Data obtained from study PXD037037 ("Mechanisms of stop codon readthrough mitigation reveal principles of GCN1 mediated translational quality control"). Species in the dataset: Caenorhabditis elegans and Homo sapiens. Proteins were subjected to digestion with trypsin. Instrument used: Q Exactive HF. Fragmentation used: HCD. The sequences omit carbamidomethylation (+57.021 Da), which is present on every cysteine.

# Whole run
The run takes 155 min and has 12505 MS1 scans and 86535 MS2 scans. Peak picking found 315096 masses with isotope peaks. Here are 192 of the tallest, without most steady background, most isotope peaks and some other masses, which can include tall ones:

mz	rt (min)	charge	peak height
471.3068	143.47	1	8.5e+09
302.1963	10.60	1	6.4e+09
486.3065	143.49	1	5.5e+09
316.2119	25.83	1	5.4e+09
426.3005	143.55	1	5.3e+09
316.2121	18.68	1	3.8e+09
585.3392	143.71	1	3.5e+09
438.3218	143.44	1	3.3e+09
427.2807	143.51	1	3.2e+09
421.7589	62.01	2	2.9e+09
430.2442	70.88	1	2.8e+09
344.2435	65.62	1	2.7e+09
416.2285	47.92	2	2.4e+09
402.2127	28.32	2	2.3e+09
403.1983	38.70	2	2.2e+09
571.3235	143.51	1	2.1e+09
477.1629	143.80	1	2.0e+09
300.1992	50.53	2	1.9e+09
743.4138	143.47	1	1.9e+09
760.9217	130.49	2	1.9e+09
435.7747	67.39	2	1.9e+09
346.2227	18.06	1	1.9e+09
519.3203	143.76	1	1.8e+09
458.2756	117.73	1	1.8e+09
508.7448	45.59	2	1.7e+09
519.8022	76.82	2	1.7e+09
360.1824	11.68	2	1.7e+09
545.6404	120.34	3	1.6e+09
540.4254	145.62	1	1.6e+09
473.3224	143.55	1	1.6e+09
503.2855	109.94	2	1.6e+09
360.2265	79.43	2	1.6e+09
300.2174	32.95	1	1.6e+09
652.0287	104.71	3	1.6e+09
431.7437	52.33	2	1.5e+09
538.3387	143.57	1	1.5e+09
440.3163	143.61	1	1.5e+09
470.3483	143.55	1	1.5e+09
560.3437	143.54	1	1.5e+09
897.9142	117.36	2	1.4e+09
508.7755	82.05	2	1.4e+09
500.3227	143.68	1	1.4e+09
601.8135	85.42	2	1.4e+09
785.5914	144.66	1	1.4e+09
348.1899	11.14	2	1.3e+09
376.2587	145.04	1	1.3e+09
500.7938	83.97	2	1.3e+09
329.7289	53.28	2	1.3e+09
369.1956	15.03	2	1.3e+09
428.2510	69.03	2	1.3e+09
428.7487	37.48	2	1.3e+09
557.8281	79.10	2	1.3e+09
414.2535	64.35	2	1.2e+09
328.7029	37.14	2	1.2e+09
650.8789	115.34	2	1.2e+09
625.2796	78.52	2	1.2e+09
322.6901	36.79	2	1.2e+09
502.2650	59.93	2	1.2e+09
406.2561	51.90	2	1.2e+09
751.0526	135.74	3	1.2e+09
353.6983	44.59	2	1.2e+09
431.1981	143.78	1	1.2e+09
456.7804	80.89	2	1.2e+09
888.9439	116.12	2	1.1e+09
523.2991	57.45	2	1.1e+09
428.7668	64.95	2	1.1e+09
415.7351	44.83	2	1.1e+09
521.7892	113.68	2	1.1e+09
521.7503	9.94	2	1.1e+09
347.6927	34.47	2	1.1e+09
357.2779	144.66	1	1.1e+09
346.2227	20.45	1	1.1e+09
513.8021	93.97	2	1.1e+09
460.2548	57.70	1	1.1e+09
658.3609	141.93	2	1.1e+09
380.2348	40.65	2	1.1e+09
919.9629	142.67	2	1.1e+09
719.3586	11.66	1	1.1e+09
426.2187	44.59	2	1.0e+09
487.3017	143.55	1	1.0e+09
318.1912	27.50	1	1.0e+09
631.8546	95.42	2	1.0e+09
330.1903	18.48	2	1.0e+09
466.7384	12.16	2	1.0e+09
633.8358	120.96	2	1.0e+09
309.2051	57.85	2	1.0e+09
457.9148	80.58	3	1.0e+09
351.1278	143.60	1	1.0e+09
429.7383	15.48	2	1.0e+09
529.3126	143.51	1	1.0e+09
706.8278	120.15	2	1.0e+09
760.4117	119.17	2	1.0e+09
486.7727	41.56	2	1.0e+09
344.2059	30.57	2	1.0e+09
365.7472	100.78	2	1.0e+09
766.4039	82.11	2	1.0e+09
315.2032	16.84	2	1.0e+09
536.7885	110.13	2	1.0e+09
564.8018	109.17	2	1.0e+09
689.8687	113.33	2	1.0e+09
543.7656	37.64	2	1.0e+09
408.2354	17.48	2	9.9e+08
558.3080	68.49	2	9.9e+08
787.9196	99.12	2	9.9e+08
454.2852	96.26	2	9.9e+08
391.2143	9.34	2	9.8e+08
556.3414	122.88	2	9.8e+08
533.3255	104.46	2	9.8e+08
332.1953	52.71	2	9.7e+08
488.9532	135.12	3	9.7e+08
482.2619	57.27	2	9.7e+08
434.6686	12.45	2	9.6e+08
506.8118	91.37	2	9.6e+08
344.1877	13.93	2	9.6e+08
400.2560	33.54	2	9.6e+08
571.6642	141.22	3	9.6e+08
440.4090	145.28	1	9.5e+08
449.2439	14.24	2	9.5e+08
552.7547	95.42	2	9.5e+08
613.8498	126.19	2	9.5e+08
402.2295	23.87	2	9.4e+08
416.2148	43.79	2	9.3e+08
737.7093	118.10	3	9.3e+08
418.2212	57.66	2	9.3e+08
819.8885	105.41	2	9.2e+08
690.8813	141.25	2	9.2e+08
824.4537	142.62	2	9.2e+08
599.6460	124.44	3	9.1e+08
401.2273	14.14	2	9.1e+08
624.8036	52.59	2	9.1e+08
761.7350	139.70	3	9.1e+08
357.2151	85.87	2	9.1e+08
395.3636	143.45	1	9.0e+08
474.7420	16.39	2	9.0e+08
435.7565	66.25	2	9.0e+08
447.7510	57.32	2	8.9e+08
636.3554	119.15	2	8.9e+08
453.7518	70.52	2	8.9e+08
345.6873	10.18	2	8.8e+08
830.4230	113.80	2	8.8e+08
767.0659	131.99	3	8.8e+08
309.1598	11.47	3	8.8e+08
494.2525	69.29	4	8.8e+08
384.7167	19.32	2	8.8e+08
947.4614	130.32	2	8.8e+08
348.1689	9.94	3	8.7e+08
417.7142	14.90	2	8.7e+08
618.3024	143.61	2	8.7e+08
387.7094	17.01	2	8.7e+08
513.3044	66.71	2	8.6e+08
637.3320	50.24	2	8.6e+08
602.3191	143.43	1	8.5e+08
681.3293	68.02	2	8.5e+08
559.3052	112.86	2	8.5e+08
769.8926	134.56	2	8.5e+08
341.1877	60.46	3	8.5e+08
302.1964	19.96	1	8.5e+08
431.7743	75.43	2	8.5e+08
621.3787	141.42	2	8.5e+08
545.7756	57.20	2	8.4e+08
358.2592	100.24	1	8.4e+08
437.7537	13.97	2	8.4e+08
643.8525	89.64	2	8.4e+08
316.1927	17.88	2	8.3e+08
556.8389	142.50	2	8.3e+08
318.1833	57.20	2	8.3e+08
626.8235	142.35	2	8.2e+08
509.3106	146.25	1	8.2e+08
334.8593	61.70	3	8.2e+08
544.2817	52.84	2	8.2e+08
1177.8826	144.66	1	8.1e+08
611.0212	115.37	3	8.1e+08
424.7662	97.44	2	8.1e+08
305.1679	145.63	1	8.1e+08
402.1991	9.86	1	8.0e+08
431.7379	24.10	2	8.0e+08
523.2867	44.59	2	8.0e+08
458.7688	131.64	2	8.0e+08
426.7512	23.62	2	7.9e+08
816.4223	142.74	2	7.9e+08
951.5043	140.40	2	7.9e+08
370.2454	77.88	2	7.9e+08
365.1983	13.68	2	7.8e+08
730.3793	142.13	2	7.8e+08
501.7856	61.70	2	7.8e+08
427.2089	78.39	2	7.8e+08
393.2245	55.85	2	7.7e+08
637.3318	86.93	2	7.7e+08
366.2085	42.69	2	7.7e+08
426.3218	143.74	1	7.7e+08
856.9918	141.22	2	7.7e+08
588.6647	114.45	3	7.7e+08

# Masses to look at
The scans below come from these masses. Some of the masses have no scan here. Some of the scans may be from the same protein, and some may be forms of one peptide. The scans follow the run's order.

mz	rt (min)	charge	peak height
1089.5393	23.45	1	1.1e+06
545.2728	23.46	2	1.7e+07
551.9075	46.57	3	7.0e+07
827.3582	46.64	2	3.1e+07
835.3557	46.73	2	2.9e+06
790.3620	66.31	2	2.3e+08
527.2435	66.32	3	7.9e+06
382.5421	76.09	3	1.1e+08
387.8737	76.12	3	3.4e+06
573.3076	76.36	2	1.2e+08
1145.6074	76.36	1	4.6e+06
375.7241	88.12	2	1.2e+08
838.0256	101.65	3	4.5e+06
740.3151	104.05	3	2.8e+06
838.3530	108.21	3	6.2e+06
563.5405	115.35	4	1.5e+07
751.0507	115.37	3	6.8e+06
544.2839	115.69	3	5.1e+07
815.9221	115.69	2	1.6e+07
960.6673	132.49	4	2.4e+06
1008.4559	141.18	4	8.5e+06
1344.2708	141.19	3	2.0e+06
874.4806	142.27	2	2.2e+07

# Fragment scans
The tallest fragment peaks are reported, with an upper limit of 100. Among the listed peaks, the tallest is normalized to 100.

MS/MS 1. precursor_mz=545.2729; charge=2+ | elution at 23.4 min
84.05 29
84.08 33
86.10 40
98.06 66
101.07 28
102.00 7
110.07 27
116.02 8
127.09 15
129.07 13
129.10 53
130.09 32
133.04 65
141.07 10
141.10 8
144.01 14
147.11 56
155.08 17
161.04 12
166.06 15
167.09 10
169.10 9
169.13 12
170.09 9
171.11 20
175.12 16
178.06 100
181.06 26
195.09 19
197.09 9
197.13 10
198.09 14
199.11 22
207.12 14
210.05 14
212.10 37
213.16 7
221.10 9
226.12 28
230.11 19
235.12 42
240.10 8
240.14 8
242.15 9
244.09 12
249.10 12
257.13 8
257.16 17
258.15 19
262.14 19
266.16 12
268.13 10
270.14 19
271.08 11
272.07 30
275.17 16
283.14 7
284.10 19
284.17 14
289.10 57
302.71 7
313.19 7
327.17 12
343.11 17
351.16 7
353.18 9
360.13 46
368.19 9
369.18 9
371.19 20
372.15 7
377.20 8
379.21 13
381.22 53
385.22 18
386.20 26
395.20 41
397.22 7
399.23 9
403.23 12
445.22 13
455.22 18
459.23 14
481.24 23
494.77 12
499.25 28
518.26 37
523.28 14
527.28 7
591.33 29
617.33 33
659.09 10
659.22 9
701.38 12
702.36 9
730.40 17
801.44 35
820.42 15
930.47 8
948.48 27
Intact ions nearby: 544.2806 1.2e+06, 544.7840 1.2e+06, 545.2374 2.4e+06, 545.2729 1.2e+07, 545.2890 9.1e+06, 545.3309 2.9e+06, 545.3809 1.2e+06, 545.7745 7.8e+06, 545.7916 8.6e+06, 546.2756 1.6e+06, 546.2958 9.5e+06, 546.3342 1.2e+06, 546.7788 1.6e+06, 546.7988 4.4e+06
Labelled peaks: 84.05 [immonium Q-17]; 84.08 [immonium K-17]; 86.10 [immonium L/I]; 101.07 [immonium Q]; 129.10 [y1-18]; 130.09 [y1-17]; 133.04 [a1]; 147.11 [y1]; 257.16 [y2-18]; 258.15 [y2-17]; 271.08 [b2-18]; 272.07 [b2-17]; 275.17 [y2]; 289.10 [b2]; 313.19 [QAL internal]; 343.11 [b3-17]; 360.13 [b3]; 372.15 [DQQ internal]; 385.22 [y3-18]; 386.20 [y3-17]; 399.23 [ALVD internal]; 403.23 [y3]; 518.26 [y4]; 617.33 [y5]; 730.40 [y6]; 801.44 [y7]
Candidate peptides:
1. CQALVDQQK (99%)
Source protein: Retinoid-inducible serine carboxypeptidase (CELE_Y32F6A.5, G5EDP0)

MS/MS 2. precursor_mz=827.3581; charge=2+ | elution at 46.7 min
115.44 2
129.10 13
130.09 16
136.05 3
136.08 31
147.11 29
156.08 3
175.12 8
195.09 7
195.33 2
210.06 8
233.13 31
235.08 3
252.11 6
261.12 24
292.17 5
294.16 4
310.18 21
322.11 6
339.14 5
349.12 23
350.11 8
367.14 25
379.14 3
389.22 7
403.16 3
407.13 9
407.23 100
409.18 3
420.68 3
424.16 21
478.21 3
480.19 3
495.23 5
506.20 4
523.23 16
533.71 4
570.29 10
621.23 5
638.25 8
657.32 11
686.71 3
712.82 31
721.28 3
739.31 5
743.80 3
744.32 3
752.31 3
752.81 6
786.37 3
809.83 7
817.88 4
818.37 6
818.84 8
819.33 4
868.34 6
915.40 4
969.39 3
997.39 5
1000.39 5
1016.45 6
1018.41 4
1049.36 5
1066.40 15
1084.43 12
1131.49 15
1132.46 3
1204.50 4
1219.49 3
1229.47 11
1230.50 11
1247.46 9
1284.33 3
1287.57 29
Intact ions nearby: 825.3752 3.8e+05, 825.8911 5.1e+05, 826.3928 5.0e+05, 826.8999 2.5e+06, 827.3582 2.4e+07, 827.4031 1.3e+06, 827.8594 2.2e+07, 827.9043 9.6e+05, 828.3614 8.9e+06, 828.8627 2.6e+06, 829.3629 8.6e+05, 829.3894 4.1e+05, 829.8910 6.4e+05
Labelled peaks: 129.10 [y1-18]; 130.09 [y1-17]; 136.08 [immonium Y]; 147.11 [y1]; 195.09 [HG internal]; 233.13 [YP-28 internal]; 252.11 [NH internal]; 261.12 [YP internal]; 292.17 [y2-18]; 294.16 [HGV internal]; 310.18 [y2]; 339.14 [a3]; 349.12 [b3-18]; 350.11 [b3-17]; 367.14 [b3]; 389.22 [y3-18]; 407.13 [b4-17]; 407.23 [y3]; 409.18 [HGVD internal]; 424.16 [b4]; 495.23 [a5]; 506.20 [b5-17]; 523.23 [b5]; 533.71 [b10-18(2+)]; 570.29 [y4]; 621.23 [b6-17]; 638.25 [b6]; 657.32 [y5]; 712.82 [y12(2+)]; 721.28 [b7-18]; 739.31 [b7]; 786.37 [y6]; 818.84 [precursor-17(2+)]; 868.34 [b8]; 915.40 [y7]; 969.39 [a9]; 997.39 [b9]; 1016.45 [y8]; 1066.40 [b10-18]; 1084.43 [b10]; 1131.49 [y9]; 1219.49 [a11]; 1229.47 [b11-18]; 1247.46 [b11]; 1287.57 [y11]
Candidate peptides:
1. DNHGVDTEESYPYK (99%)
Source protein: Cathepsin L-like (cpl-1, O45734)

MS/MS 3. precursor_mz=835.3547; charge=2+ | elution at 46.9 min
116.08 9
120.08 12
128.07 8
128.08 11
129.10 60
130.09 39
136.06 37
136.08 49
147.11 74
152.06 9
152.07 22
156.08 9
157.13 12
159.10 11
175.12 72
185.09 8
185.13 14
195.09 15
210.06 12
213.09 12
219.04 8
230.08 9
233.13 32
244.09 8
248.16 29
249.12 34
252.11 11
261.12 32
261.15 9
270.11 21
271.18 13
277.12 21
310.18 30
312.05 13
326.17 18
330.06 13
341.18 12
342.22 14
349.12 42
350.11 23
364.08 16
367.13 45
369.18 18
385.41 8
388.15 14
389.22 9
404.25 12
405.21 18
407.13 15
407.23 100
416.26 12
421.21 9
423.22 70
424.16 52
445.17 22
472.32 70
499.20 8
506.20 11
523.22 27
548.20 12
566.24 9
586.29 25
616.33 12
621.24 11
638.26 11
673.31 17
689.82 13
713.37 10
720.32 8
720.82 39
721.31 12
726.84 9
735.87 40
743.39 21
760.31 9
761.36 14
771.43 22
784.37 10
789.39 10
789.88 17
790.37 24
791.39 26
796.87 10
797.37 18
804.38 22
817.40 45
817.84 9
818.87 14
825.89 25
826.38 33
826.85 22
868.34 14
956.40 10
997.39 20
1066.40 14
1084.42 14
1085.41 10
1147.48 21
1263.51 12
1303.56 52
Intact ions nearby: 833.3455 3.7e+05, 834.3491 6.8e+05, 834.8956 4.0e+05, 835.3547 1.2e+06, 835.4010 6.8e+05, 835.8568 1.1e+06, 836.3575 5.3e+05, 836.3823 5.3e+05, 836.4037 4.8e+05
Compared with scan 2, this peptide measures about 15.99 Da heavier. Shared peaks include that scan's b4, b5, b6, b8, b9, b10, y1 and y2. Moved by the same mass: that scan's y3 to 423.22, y4 to 586.29, y5 to 673.31, y9 to 1147.48, y11 to 1303.56.
Labelled peaks: 129.10 [y1-18]; 130.09 [y1-17]; 136.08 [immonium Y]; 147.11 [y1]; 230.08 [b2]; 310.18 [y2]; 349.12 [b3-18]; 350.11 [b3-17]; 367.13 [b3]; 405.21 [y3-18]; 407.13 [b4-17]; 423.22 [y3]; 424.16 [b4]; 499.20 [b9(2+)]; 506.20 [b5-17]; 523.22 [b5]; 586.29 [y4]; 621.24 [b6-17]; 638.26 [b6]; 673.31 [y5]; 720.82 [y12(2+)]; 826.85 [precursor-17(2+)]; 868.34 [b8]; 997.39 [b9]; 1066.40 [b10-18]; 1084.42 [b10]; 1147.48 [y9]; 1303.56 [y11]
Candidate peptides:
1. DNHGVDTEESYP(+15.99)YK (70%)
Source protein: Cathepsin L-like (cpl-1, O45734), if the peptide is right

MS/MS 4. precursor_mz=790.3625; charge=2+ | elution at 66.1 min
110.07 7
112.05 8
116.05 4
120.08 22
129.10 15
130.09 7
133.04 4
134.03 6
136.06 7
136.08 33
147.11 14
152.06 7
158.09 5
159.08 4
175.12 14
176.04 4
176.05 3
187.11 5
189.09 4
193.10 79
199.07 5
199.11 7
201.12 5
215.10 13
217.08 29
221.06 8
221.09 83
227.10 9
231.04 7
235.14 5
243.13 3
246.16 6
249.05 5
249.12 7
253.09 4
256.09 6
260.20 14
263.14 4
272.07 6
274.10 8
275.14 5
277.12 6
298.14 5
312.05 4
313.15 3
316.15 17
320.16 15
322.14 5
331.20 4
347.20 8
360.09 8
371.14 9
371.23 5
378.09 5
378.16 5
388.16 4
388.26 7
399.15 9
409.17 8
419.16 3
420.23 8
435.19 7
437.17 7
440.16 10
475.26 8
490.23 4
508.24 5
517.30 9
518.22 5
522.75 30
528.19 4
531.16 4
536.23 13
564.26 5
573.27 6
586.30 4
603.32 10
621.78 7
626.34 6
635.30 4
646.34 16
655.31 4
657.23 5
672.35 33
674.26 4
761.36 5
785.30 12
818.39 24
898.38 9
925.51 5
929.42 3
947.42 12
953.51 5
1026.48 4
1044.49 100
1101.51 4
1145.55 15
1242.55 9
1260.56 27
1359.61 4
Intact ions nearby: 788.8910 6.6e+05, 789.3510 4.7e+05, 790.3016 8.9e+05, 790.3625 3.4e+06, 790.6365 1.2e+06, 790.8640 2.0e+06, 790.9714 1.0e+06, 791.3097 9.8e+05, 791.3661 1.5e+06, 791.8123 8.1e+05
Labelled peaks: 129.10 [y1-18]; 130.09 [y1-17]; 136.08 [immonium Y]; 147.11 [y1]; 187.11 [VD-28 internal]; 189.09 [DT-28 internal]; 193.10 [a2]; 199.07 [DT-18 internal]; 199.11 [TP internal]; 215.10 [VD internal]; 217.08 [DT internal]; 221.09 [b2]; 227.10 [PE internal]; 235.14 [YV-28 internal]; 260.20 [y2]; 263.14 [YV internal]; 298.14 [VDT-18 internal]; 316.15 [VDT internal]; 320.16 [b3]; 371.23 [y3-17]; 378.16 [YVD internal]; 388.26 [y3]; 399.15 [PEGD internal]; 435.19 [b4]; 508.24 [a5]; 517.30 [y4]; 518.22 [b5-18]; 522.75 [y9(2+)]; 528.19 [PEGDE internal]; 536.23 [b5]; 564.26 [y10-18(2+)]; 573.27 [y10(2+)]; 621.78 [y11-18(2+)]; 646.34 [y5]; 657.23 [PEGDEE internal]; 761.36 [y6]; 818.39 [y7]; 929.42 [y8-18]; 947.42 [y8]; 1026.48 [y9-18]; 1044.49 [y9]; 1242.55 [y11-18]; 1260.56 [y11]
Candidate peptides:
1. GYVDTPEGDEEQLK (99%)
Source protein: Cathepsin L-like (cpl-1, O45734)

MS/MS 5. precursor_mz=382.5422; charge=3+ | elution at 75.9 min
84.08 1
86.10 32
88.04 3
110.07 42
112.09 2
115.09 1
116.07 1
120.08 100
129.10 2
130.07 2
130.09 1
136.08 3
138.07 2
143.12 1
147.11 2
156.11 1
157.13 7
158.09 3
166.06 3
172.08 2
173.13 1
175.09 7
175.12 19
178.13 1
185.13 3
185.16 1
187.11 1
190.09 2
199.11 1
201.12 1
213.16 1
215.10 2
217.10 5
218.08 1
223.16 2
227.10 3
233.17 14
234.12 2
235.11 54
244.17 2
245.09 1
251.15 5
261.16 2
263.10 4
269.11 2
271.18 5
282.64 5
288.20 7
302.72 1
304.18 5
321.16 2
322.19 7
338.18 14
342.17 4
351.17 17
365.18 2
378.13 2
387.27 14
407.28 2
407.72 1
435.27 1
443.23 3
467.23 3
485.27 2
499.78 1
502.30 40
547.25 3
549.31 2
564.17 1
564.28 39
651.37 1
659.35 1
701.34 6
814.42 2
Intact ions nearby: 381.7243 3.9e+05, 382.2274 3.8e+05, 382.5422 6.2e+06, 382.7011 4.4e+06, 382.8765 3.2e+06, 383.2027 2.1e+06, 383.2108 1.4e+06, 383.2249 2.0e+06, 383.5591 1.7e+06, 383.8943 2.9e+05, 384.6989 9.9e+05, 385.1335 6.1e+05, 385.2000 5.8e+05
Labelled peaks: 86.10 [immonium L/I]; 110.07 [immonium H]; 112.09 [immonium R-17]; 120.08 [immonium F]; 136.08 [immonium Y]; 157.13 [LA-28 internal]; 158.09 [y1-17]; 175.12 [y1]; 185.13 [LA internal]; 199.11 [PE-28 internal]; 223.16 [LH-28 internal]; 227.10 [PE internal]; 233.17 [a2]; 251.15 [LH internal]; 261.16 [b2]; 282.64 [y4(2+)]; 321.16 [y2-17]; 322.19 [ALH internal]; 338.18 [y2]; 342.17 [y5-18(2+)]; 351.17 [y5(2+)]; 407.72 [y6(2+)]; 435.27 [LALH internal]; 443.23 [y7(2+)]; 467.23 [y3]; 499.78 [y8(2+)]; 547.25 [y4-17]; 564.28 [y4]; 701.34 [y5]; 814.42 [y6]
Candidate peptides:
1. FLALHPEYR (99%)
Source protein: Retinoid-inducible serine carboxypeptidase (CELE_Y32F6A.5, G5EDP0)

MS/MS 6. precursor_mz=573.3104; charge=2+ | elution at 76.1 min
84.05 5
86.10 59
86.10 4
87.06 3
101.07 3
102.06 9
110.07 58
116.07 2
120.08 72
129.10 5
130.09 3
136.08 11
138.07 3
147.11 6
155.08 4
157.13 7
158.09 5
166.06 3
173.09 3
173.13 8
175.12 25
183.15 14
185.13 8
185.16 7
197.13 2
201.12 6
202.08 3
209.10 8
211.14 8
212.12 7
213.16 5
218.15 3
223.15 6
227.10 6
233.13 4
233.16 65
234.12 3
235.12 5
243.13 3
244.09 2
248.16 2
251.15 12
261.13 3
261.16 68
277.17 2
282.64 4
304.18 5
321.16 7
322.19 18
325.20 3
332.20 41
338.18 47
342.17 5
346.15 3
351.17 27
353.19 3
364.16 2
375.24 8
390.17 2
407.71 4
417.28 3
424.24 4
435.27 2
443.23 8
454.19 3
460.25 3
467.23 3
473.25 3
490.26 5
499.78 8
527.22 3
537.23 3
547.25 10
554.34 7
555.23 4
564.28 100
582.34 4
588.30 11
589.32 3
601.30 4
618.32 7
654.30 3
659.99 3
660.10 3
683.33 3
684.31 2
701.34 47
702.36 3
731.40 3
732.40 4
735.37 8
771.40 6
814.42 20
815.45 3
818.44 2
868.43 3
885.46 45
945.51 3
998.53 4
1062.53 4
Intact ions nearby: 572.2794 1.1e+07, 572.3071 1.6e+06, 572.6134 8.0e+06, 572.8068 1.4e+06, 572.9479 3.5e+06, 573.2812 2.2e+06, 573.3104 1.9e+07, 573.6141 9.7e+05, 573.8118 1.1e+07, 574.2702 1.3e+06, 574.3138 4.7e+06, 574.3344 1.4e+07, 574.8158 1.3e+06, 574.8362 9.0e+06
Same neutral mass as scan 5, at another charge and at about the same time. Recurring here: scan 5's y4, y4(2+), y5, y5(2+), y6, y6(2+), y7(2+) and y8(2+).
Labelled peaks: 84.05 [immonium E-18]; 86.10 [immonium L/I]; 102.06 [immonium E]; 110.07 [immonium H]; 120.08 [immonium F]; 136.08 [immonium Y]; 157.13 [LA-28 internal]; 158.09 [y1-17]; 175.12 [y1]; 185.13 [LA internal]; 223.15 [LH-28 internal]; 227.10 [PE internal]; 233.16 [a2]; 235.12 [HP internal]; 251.15 [LH internal]; 261.16 [b2]; 282.64 [y4(2+)]; 321.16 [y2-17]; 322.19 [ALH internal]; 332.20 [b3]; 338.18 [y2]; 342.17 [y5-18(2+)]; 351.17 [y5(2+)]; 407.71 [y6(2+)]; 435.27 [LALH internal]; 443.23 [y7(2+)]; 467.23 [y3]; 499.78 [y8(2+)]; 527.22 [HPEY internal]; 547.25 [y4-17]; 554.34 [a5]; 564.28 [y4]; 582.34 [b5]; 683.33 [y5-18]; 684.31 [y5-17]; 701.34 [y5]; 814.42 [y6]; 868.43 [y7-17]; 885.46 [y7]; 998.53 [y8]
Candidate peptides:
1. FLALHPEYR (99%)
Source protein: Retinoid-inducible serine carboxypeptidase (CELE_Y32F6A.5, G5EDP0)

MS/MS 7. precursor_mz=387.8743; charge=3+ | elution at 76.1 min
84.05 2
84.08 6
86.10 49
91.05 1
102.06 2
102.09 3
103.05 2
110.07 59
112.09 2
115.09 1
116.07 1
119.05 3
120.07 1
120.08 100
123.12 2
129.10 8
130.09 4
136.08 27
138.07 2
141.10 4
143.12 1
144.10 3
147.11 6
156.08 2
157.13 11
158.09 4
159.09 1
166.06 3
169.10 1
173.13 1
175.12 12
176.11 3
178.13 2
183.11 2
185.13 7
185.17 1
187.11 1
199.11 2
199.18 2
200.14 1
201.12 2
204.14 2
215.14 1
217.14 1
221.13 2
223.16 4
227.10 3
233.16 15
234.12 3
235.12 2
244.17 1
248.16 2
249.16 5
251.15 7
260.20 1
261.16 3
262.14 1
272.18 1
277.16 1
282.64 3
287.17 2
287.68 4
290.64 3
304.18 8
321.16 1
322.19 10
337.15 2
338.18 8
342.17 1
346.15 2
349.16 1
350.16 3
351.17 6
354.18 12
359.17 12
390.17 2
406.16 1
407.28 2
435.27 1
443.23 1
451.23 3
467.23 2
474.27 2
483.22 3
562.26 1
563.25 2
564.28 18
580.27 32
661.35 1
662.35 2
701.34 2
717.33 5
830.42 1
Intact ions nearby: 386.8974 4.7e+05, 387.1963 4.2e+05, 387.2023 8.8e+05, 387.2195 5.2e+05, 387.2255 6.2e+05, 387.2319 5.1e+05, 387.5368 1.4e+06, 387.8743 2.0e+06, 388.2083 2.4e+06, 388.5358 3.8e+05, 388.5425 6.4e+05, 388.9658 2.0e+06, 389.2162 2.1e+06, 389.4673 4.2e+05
Compared with scan 6, this peptide measures about 15.99 Da heavier. Shared peaks include that scan's b2, y1, y2 and y3. Moved by the same mass, divided by the ion's charge: scan 6's y4 to 580.27, y4(2+) to 290.64, y5 to 717.33, y5(2+) to 359.17, y6 to 830.42.
Labelled peaks: 84.05 [immonium E-18]; 86.10 [immonium L/I]; 102.06 [immonium E]; 110.07 [immonium H]; 112.09 [immonium R-17]; 120.08 [immonium F]; 136.08 [immonium Y]; 157.13 [LA-28 internal]; 158.09 [y1-17]; 175.12 [y1]; 185.13 [LA internal]; 223.16 [LH-28 internal]; 233.16 [a2]; 251.15 [LH internal]; 261.16 [b2]; 290.64 [y4(2+)]; 321.16 [y2-17]; 322.19 [ALH internal]; 338.18 [y2]; 350.16 [y5-18(2+)]; 359.17 [y5(2+)]; 406.16 [P(+15.99)EY internal]; 435.27 [LALH internal]; 451.23 [y7(2+)]; 467.23 [y3]; 562.26 [y4-18]; 563.25 [y4-17]; 580.27 [y4]; 717.33 [y5]; 830.42 [y6]
Candidate peptides:
1. FLALHP(+15.99)EYR (70%)
Source protein: Retinoid-inducible serine carboxypeptidase (CELE_Y32F6A.5, G5EDP0), if the peptide is right

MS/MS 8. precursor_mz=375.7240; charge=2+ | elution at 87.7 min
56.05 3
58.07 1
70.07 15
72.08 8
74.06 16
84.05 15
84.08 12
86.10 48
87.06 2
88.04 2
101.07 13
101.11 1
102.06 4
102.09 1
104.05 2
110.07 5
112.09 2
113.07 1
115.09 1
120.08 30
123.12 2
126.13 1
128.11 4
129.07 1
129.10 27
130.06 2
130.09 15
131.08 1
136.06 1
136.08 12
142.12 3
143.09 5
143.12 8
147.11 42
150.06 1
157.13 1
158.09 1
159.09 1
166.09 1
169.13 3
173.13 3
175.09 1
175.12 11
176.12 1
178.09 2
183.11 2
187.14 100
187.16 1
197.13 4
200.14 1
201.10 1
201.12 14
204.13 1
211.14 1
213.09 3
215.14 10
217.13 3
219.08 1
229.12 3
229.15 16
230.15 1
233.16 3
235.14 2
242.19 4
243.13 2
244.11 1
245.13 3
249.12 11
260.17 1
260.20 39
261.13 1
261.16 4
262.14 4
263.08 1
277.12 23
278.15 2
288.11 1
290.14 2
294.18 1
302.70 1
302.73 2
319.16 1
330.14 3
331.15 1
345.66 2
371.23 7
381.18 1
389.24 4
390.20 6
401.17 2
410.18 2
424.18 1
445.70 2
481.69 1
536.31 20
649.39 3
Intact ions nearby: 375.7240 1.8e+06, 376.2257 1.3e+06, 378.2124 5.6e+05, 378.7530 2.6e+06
Labelled peaks: none made
Candidate peptides: no reliable match

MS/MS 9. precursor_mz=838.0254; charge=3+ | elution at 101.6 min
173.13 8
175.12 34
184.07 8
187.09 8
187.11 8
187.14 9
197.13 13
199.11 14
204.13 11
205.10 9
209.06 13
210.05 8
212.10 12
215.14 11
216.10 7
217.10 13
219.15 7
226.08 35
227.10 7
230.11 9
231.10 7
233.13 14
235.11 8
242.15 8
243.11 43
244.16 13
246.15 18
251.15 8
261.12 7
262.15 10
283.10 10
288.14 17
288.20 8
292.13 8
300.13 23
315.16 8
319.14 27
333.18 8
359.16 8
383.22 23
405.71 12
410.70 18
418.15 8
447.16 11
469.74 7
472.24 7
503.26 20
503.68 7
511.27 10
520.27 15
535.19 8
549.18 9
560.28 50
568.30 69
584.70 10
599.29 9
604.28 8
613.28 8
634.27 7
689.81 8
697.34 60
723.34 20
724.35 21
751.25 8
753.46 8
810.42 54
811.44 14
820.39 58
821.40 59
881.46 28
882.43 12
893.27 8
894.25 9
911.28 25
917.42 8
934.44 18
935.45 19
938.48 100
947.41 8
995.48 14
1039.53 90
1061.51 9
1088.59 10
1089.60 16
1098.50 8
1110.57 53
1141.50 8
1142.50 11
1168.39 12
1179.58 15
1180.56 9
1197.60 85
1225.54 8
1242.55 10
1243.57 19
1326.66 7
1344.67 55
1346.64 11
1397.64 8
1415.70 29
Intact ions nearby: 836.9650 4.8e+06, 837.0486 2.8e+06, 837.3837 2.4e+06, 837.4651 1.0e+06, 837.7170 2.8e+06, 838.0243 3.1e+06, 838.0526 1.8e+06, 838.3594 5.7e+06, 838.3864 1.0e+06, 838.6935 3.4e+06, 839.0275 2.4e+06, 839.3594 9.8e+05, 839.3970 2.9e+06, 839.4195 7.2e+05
Labelled peaks: 175.12 [y1]; 212.10 [ATG-18 internal]; 217.10 [FS-18 internal]; 226.08 [b2-17]; 230.11 [ATG internal]; 235.11 [FS internal]; 242.15 [GAL internal]; 243.11 [b2]; 246.15 [y2]; 283.10 [b3-17]; 300.13 [b3]; 383.22 [y3]; 405.71 [y7(2+)]; 418.15 [CWA internal]; 447.16 [b4]; 469.74 [y9(2+)]; 511.27 [y4]; 520.27 [y10(2+)]; 568.30 [y5]; 697.34 [y6]; 751.25 [b7]; 810.42 [y7]; 881.46 [y8]; 893.27 [b8-18]; 894.25 [b8-17]; 911.28 [b8]; 938.48 [y9]; 1039.53 [y10]; 1110.57 [y11]; 1168.39 [b10]; 1179.58 [y12-18]; 1180.56 [y12-17]; 1197.60 [y12]; 1326.66 [y13-18]; 1344.67 [y13]; 1415.70 [y14]
Candidate peptides:
1. NQGM(+15.99)CGSCWAFSATGALEGQHAR (99%)
Source protein: Cathepsin L-like (cpl-1, O45734)
Looks chimeric with: TPEETWHLTETSYNPYGPSSGR/3 at m/z 837.05, with 199.11 [b2]; 503.26 [y5]; 560.28 [y6]; 723.34 [y7]; 820.39 [y8]; 934.44 [y9]

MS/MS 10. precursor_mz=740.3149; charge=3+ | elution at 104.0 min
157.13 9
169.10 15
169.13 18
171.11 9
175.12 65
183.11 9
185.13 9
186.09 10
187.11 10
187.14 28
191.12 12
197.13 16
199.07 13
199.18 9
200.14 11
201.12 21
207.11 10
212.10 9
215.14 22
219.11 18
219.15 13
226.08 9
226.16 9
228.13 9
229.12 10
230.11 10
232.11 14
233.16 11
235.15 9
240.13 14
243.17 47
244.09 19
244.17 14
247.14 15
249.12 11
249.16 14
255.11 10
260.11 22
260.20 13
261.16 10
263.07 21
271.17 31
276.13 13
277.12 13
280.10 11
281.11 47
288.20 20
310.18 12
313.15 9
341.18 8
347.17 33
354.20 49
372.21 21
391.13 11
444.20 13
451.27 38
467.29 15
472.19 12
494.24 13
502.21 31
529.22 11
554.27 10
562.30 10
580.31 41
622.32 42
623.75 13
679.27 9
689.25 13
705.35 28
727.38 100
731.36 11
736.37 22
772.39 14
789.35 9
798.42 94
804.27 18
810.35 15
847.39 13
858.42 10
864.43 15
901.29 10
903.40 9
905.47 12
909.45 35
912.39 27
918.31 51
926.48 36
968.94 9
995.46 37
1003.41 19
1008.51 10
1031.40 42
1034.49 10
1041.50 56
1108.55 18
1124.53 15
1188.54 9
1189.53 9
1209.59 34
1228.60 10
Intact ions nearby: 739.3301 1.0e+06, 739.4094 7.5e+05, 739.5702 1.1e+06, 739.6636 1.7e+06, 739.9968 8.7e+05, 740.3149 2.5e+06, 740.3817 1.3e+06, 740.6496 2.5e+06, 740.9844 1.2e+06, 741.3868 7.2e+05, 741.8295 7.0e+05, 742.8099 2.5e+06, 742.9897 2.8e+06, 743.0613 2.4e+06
Labelled peaks: 175.12 [y1]; 228.13 [GGL internal]; 288.20 [y2]; 347.17 [QAF internal]; 391.13 [M(+15.99)DQ internal]; 444.20 [a4]; 451.27 [y3]; 472.19 [b4]; 529.22 [b5]; 562.30 [y4-18]; 580.31 [y4]; 689.25 [b6]; 727.38 [y5]; 798.42 [y6]; 804.27 [b7]; 901.29 [b9-17]; 909.45 [y7-17]; 918.31 [b9]; 926.48 [y7]; 1003.41 [a10]; 1031.40 [b10]; 1041.50 [y8]; 1124.53 [y9-64]; 1188.54 [y9]
Candidate peptides:
1. YGNHGCN(+0.98)GGLM(+15.99)DQAFEYIR (99%)
Source protein: Cathepsin L-like (cpl-1, O45734)

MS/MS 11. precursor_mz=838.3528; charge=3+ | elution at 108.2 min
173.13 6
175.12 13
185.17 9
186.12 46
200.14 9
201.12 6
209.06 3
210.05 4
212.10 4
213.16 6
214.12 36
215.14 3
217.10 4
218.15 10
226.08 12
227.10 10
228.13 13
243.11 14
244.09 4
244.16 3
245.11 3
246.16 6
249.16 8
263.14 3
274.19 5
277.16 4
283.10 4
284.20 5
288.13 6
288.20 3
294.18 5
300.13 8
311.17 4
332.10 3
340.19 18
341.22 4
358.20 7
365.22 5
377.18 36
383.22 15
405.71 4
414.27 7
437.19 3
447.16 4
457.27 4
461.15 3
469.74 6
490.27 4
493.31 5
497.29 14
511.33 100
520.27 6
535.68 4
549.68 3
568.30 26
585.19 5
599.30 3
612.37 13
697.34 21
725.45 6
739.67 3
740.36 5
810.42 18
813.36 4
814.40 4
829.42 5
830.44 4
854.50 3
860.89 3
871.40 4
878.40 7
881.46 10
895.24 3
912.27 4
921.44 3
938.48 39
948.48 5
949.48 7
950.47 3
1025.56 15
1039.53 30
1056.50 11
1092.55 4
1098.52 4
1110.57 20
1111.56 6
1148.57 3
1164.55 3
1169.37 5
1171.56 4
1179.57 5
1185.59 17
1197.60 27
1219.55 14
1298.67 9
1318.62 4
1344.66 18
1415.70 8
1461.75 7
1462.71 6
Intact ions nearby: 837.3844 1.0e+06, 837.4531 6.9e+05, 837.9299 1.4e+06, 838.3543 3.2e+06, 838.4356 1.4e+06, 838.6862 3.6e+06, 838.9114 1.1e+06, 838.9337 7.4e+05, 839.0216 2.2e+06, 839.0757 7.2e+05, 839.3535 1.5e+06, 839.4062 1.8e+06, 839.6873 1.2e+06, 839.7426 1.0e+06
Labelled peaks: none made
Candidate peptides: none found

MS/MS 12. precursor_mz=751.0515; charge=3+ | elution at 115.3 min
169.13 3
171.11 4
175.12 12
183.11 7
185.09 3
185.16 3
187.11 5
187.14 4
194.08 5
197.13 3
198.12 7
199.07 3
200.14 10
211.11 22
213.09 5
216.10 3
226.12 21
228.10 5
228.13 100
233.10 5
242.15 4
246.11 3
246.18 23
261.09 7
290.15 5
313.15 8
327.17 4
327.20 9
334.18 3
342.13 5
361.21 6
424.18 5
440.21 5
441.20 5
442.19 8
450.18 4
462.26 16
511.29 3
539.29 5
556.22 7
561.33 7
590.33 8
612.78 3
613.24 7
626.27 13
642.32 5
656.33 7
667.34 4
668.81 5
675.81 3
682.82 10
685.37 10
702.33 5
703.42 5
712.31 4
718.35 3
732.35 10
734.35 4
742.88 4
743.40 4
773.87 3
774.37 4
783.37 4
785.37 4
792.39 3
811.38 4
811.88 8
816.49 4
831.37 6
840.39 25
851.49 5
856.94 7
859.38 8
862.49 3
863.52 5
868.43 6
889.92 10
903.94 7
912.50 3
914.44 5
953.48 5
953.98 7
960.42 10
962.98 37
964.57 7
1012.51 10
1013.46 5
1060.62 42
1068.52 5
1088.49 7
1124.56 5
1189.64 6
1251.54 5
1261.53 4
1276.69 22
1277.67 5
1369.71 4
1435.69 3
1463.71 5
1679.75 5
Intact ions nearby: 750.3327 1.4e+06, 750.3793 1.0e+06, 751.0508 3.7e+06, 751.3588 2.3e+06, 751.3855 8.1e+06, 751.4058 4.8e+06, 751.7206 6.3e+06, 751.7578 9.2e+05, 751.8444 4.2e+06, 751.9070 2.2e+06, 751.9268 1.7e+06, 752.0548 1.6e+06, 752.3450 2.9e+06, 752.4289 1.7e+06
Labelled peaks: 200.14 [a2]; 211.11 [b2-17]; 228.13 [b2]; 246.18 [y2]; 327.20 [b3]; 342.13 [PDE internal]; 361.21 [y3]; 440.21 [QVPD internal]; 441.20 [VPDE internal]; 462.26 [y4]; 511.29 [a5]; 539.29 [b5]; 561.33 [y5]; 642.32 [y16(3+)]; 685.37 [y11(2+)]; 742.88 [y12(2+)]; 856.94 [y14(2+)]; 914.44 [y15(2+)]; 953.98 [y16-18(2+)]; 962.98 [y16(2+)]; 1012.51 [y17(2+)]
Candidate peptides:
1. VQVPDEVDWRDTHLVTDVK (99%)
Source protein: Cathepsin L-like (cpl-1, O45734)

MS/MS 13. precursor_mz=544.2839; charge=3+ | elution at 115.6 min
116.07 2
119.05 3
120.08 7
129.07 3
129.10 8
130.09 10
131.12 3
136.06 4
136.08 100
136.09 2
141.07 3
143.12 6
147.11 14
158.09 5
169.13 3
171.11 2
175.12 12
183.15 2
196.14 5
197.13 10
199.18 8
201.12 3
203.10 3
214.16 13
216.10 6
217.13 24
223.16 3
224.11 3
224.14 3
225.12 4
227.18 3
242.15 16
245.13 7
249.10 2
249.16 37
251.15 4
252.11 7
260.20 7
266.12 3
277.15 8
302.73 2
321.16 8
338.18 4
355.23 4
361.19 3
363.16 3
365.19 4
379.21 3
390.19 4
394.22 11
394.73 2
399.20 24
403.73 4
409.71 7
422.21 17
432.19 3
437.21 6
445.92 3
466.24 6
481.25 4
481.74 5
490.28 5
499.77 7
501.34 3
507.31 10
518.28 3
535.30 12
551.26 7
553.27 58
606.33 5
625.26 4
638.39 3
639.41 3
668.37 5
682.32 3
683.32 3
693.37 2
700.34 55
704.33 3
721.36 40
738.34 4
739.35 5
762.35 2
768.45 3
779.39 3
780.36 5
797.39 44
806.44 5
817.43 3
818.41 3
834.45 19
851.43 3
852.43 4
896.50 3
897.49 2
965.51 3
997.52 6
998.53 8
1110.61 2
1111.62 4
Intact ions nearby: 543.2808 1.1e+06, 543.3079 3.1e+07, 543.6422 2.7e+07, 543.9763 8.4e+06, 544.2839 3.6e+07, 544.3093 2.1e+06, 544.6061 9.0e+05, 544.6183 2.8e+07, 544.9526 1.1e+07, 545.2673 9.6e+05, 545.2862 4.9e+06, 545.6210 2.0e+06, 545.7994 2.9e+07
Labelled peaks: 120.08 [immonium F]; 136.08 [immonium Y]; 143.12 [a2]; 158.09 [y1-17]; 171.11 [b2]; 175.12 [y1]; 216.10 [SQ internal]; 217.13 [PF-28 internal]; 223.16 [HI-28 internal]; 224.11 [NH-28 internal]; 245.13 [PF internal]; 251.15 [HI internal]; 252.11 [NH internal]; 321.16 [y2-17]; 338.18 [y2]; 361.19 [b7(2+)]; 363.16 [FSQ internal]; 365.19 [LNH internal]; 390.19 [y6-18(2+)]; 394.22 [a4]; 399.20 [y6(2+)]; 422.21 [b4]; 437.21 [HIAD internal]; 466.24 [y3]; 518.28 [b5-17]; 535.30 [b5]; 553.27 [y4]; 606.33 [b6]; 683.32 [y5-17]; 693.37 [a7]; 700.34 [y5]; 704.33 [b7-17]; 721.36 [b7]; 779.39 [y6-18]; 780.36 [y6-17]; 797.39 [y6]; 817.43 [b8-17]; 834.45 [b8]
Candidate peptides:
1. GLNHIADLPFSQYR (99%)
Source protein: Cathepsin L-like (cpl-1, O45734)

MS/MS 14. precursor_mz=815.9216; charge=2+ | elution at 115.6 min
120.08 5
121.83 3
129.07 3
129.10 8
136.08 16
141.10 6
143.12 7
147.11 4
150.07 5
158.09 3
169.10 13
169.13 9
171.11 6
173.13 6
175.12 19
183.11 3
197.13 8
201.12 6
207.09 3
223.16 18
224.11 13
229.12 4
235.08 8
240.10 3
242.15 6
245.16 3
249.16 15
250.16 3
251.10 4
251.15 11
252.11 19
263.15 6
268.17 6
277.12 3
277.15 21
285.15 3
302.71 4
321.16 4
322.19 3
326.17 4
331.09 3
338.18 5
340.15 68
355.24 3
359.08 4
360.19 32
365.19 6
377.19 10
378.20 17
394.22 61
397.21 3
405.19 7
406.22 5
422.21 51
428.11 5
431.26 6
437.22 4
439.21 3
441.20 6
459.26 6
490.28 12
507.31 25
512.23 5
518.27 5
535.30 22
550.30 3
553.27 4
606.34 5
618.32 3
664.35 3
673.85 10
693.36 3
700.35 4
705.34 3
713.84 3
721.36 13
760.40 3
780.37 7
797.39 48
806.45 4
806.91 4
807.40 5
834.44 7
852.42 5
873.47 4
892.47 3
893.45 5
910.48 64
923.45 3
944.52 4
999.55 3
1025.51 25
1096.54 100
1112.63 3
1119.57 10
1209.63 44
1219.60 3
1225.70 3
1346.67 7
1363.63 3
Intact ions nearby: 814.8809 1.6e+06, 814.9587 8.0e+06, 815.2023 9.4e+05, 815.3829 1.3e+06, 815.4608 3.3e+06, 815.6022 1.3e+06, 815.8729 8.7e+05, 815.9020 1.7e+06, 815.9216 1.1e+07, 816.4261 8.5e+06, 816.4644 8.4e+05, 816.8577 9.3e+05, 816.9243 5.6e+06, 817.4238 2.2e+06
Same neutral mass as scan 13, in a different charge state and at about the same time. The peaks in common include scan 13's b6, b7, b8, y1, y2, y4, y5 and y6.
Labelled peaks: 120.08 [immonium F]; 136.08 [immonium Y]; 143.12 [a2]; 158.09 [y1-17]; 171.11 [b2]; 175.12 [y1]; 201.12 [DL-28 internal]; 223.16 [HI-28 internal]; 224.11 [NH-28 internal]; 229.12 [DL internal]; 251.15 [HI internal]; 252.11 [NH internal]; 285.15 [b3]; 321.16 [y2-17]; 322.19 [HIA internal]; 326.17 [DLP internal]; 338.18 [y2]; 365.19 [LNH internal]; 394.22 [a4]; 397.21 [ADLP internal]; 405.19 [b4-17]; 422.21 [b4]; 437.22 [HIAD internal]; 507.31 [a5]; 518.27 [b5-17]; 535.30 [b5]; 553.27 [y4]; 606.34 [b6]; 673.85 [y11(2+)]; 700.35 [y5]; 721.36 [b7]; 780.37 [y6-17]; 797.39 [y6]; 806.45 [a8]; 806.91 [precursor-18(2+)]; 807.40 [precursor-17(2+)]; 834.44 [b8]; 892.47 [y7-18]; 893.45 [y7-17]; 910.48 [y7]; 1025.51 [y8]; 1096.54 [y9]; 1209.63 [y10]
Candidate peptides:
1. GLNHIADLPFSQYR (99%)
Source protein: Cathepsin L-like (cpl-1, O45734)

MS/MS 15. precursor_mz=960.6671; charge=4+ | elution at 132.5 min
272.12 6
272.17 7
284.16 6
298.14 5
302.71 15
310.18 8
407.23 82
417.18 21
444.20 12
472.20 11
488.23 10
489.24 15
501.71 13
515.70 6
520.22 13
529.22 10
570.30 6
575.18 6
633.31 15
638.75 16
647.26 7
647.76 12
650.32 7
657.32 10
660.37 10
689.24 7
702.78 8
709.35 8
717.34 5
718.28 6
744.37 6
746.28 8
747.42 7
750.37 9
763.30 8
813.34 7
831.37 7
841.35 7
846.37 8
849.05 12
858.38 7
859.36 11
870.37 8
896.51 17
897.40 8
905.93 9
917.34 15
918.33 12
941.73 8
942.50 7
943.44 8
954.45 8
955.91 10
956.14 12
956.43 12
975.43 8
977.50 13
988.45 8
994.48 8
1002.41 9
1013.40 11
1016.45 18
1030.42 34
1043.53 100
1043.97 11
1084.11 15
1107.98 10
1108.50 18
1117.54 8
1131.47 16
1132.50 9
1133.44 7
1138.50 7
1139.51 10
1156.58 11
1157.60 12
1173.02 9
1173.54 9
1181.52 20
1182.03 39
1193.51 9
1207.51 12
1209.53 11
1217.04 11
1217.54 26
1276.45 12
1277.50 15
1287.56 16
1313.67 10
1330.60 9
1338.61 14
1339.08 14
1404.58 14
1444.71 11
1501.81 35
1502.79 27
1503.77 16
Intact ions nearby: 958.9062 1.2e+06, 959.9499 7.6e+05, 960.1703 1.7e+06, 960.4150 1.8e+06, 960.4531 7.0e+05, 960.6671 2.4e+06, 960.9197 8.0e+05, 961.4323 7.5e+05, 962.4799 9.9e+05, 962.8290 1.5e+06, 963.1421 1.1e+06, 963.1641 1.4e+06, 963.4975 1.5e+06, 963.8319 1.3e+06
Labelled peaks: 272.12 [GVD internal]; 310.18 [y2]; 407.23 [y3]; 417.18 [GLMD internal]; 444.20 [a4]; 472.20 [b4]; 515.70 [b10(2+)]; 529.22 [b5]; 570.30 [y4]; 638.75 [b12(2+)]; 657.32 [y5]; 689.24 [b6]; 702.78 [b13(2+)]; 897.40 [y7-18]; 917.34 [b9]; 955.91 [precursor-17(4+)]; 1013.40 [b10-17]; 1016.45 [y8]; 1030.42 [b10]; 1043.97 [y17(2+)]; 1108.50 [y18(2+)]; 1131.47 [y9]; 1173.02 [y19-18(2+)]; 1182.03 [y19(2+)]; 1207.51 [b21(2+)]; 1217.54 [y20(2+)]; 1287.56 [y11]; 1339.08 [y22(2+)]; 1404.58 [y23(2+)]
Candidate peptides:
1. YGNHGCNGGLMDQAFEYIRDN(+0.98)HGVDTEESYPYK isolated at M+2 (85%)
Source protein: Cathepsin L-like (cpl-1, O45734)

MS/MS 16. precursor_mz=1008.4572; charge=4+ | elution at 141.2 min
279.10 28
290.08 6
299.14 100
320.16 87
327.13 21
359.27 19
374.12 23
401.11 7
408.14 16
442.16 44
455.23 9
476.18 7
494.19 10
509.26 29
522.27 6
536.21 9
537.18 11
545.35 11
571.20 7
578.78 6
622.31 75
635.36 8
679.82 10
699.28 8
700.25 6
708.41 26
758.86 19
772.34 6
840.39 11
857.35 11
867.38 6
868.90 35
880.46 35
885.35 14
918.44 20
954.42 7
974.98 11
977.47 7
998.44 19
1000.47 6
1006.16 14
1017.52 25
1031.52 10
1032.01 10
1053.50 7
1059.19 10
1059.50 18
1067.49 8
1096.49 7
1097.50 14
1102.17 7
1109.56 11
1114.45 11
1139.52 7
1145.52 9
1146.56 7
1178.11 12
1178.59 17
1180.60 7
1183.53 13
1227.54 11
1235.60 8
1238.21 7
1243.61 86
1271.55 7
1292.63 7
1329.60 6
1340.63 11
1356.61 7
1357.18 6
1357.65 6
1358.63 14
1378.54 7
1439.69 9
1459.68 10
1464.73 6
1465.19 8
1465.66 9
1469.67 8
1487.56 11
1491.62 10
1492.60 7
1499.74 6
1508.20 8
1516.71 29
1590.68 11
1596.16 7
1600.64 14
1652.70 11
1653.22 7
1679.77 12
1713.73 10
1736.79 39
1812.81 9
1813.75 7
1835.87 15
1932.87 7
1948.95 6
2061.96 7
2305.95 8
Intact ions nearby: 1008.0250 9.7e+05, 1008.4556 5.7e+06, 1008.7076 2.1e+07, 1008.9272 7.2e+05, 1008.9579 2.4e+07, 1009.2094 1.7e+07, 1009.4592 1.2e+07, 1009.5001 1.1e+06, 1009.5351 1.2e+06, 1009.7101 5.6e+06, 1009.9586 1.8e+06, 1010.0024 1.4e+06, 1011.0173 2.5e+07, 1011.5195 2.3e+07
Labelled peaks: 279.10 [YD internal]; 290.08 [EC internal]; 299.14 [YY-28 internal]; 320.16 [b3]; 327.13 [YY internal]; 359.27 [y3]; 374.12 [DEE internal]; 408.14 [YDE internal]; 442.16 [YYD internal]; 509.26 [y8(2+)]; 536.21 [PEHGD internal]; 537.18 [YDEE internal]; 545.35 [y4]; 571.20 [YYDE internal]; 622.31 [y10(2+)]; 679.82 [y11(2+)]; 699.28 [PEHGDY internal]; 708.41 [y5]; 758.86 [y13(2+)]; 840.39 [y14(2+)]; 868.90 [y15(2+)]; 880.46 [y7]; 918.44 [y16(2+)]; 974.98 [y17(2+)]; 1017.52 [y8]; 1031.52 [y18(2+)]; 1102.17 [y29(3+)]; 1109.56 [y20(2+)]; 1146.56 [y9]; 1178.11 [y21(2+)]; 1183.53 [y31(3+)]; 1235.60 [y22(2+)]; 1243.61 [y10]; 1340.63 [y11-18]; 1358.63 [y11]; 1459.68 [y12]; 1464.73 [y26(2+)]; 1508.20 [y27(2+)]; 1516.71 [y13]; 1653.22 [b30-18(2+)]; 1679.77 [y14]; 1736.79 [y15]; 1835.87 [y16]; 1948.95 [y17]
Candidate peptides:
1. GVYYDEECSSEELDHGVLLVGYGTDPEHGDYWIVK (99%)
Source protein: Cathepsin L-like (cpl-1, O45734)

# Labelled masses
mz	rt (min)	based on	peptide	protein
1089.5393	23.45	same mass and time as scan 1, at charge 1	CQALVDQQK	Retinoid-inducible serine carboxypeptidase (G5EDP0)
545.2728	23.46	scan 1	CQALVDQQK	Retinoid-inducible serine carboxypeptidase (G5EDP0)
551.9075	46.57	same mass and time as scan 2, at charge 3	DNHGVDTEESYPYK	cpl-1
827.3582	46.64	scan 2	DNHGVDTEESYPYK	cpl-1
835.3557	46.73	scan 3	DNHGVDTEESYP(+15.99)YK (uncertain)	cpl-1, if the peptide is right
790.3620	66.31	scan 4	GYVDTPEGDEEQLK	cpl-1
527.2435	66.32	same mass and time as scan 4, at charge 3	GYVDTPEGDEEQLK	cpl-1
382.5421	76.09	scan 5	FLALHPEYR	Retinoid-inducible serine carboxypeptidase (G5EDP0)
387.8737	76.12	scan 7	FLALHP(+15.99)EYR (uncertain)	Retinoid-inducible serine carboxypeptidase (G5EDP0), if the peptide is right
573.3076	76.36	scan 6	FLALHPEYR	Retinoid-inducible serine carboxypeptidase (G5EDP0)
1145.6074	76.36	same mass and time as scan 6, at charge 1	FLALHPEYR	Retinoid-inducible serine carboxypeptidase (G5EDP0)
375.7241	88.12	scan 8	not assigned	-
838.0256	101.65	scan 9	NQGM(+15.99)CGSCWAFSATGALEGQHAR	cpl-1
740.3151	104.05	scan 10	YGNHGCN(+0.98)GGLM(+15.99)DQAFEYIR	cpl-1
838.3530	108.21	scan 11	not assigned	-
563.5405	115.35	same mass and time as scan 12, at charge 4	VQVPDEVDWRDTHLVTDVK	cpl-1
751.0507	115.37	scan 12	VQVPDEVDWRDTHLVTDVK	cpl-1
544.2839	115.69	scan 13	GLNHIADLPFSQYR	cpl-1
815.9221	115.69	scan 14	GLNHIADLPFSQYR	cpl-1
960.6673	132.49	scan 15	YGNHGCNGGLMDQAFEYIRDN(+0.98)HGVDTEESYPYK isolated at M+2	cpl-1
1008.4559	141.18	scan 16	GVYYDEECSSEELDHGVLLVGYGTDPEHGDYWIVK	cpl-1
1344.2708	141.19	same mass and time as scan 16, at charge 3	GVYYDEECSSEELDHGVLLVGYGTDPEHGDYWIVK	cpl-1
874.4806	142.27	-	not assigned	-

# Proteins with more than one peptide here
- Scans 1, 5 and 6: 2 peptides of Retinoid-inducible serine carboxypeptidase (CELE_Y32F6A.5, G5EDP0). These scans cover residues 140-148 and 228-236 of its 445 residues. Scan 7 may belong here too.
- Scans 2, 4, 9, 10, 12, 13, 14, 15 and 16: 8 peptides of Cathepsin L-like (cpl-1, O45734). These scans cover residues 79-92, 118-159, 179-211, 230-243 and 269-303 of its 337 residues. Scan 3 may belong here too.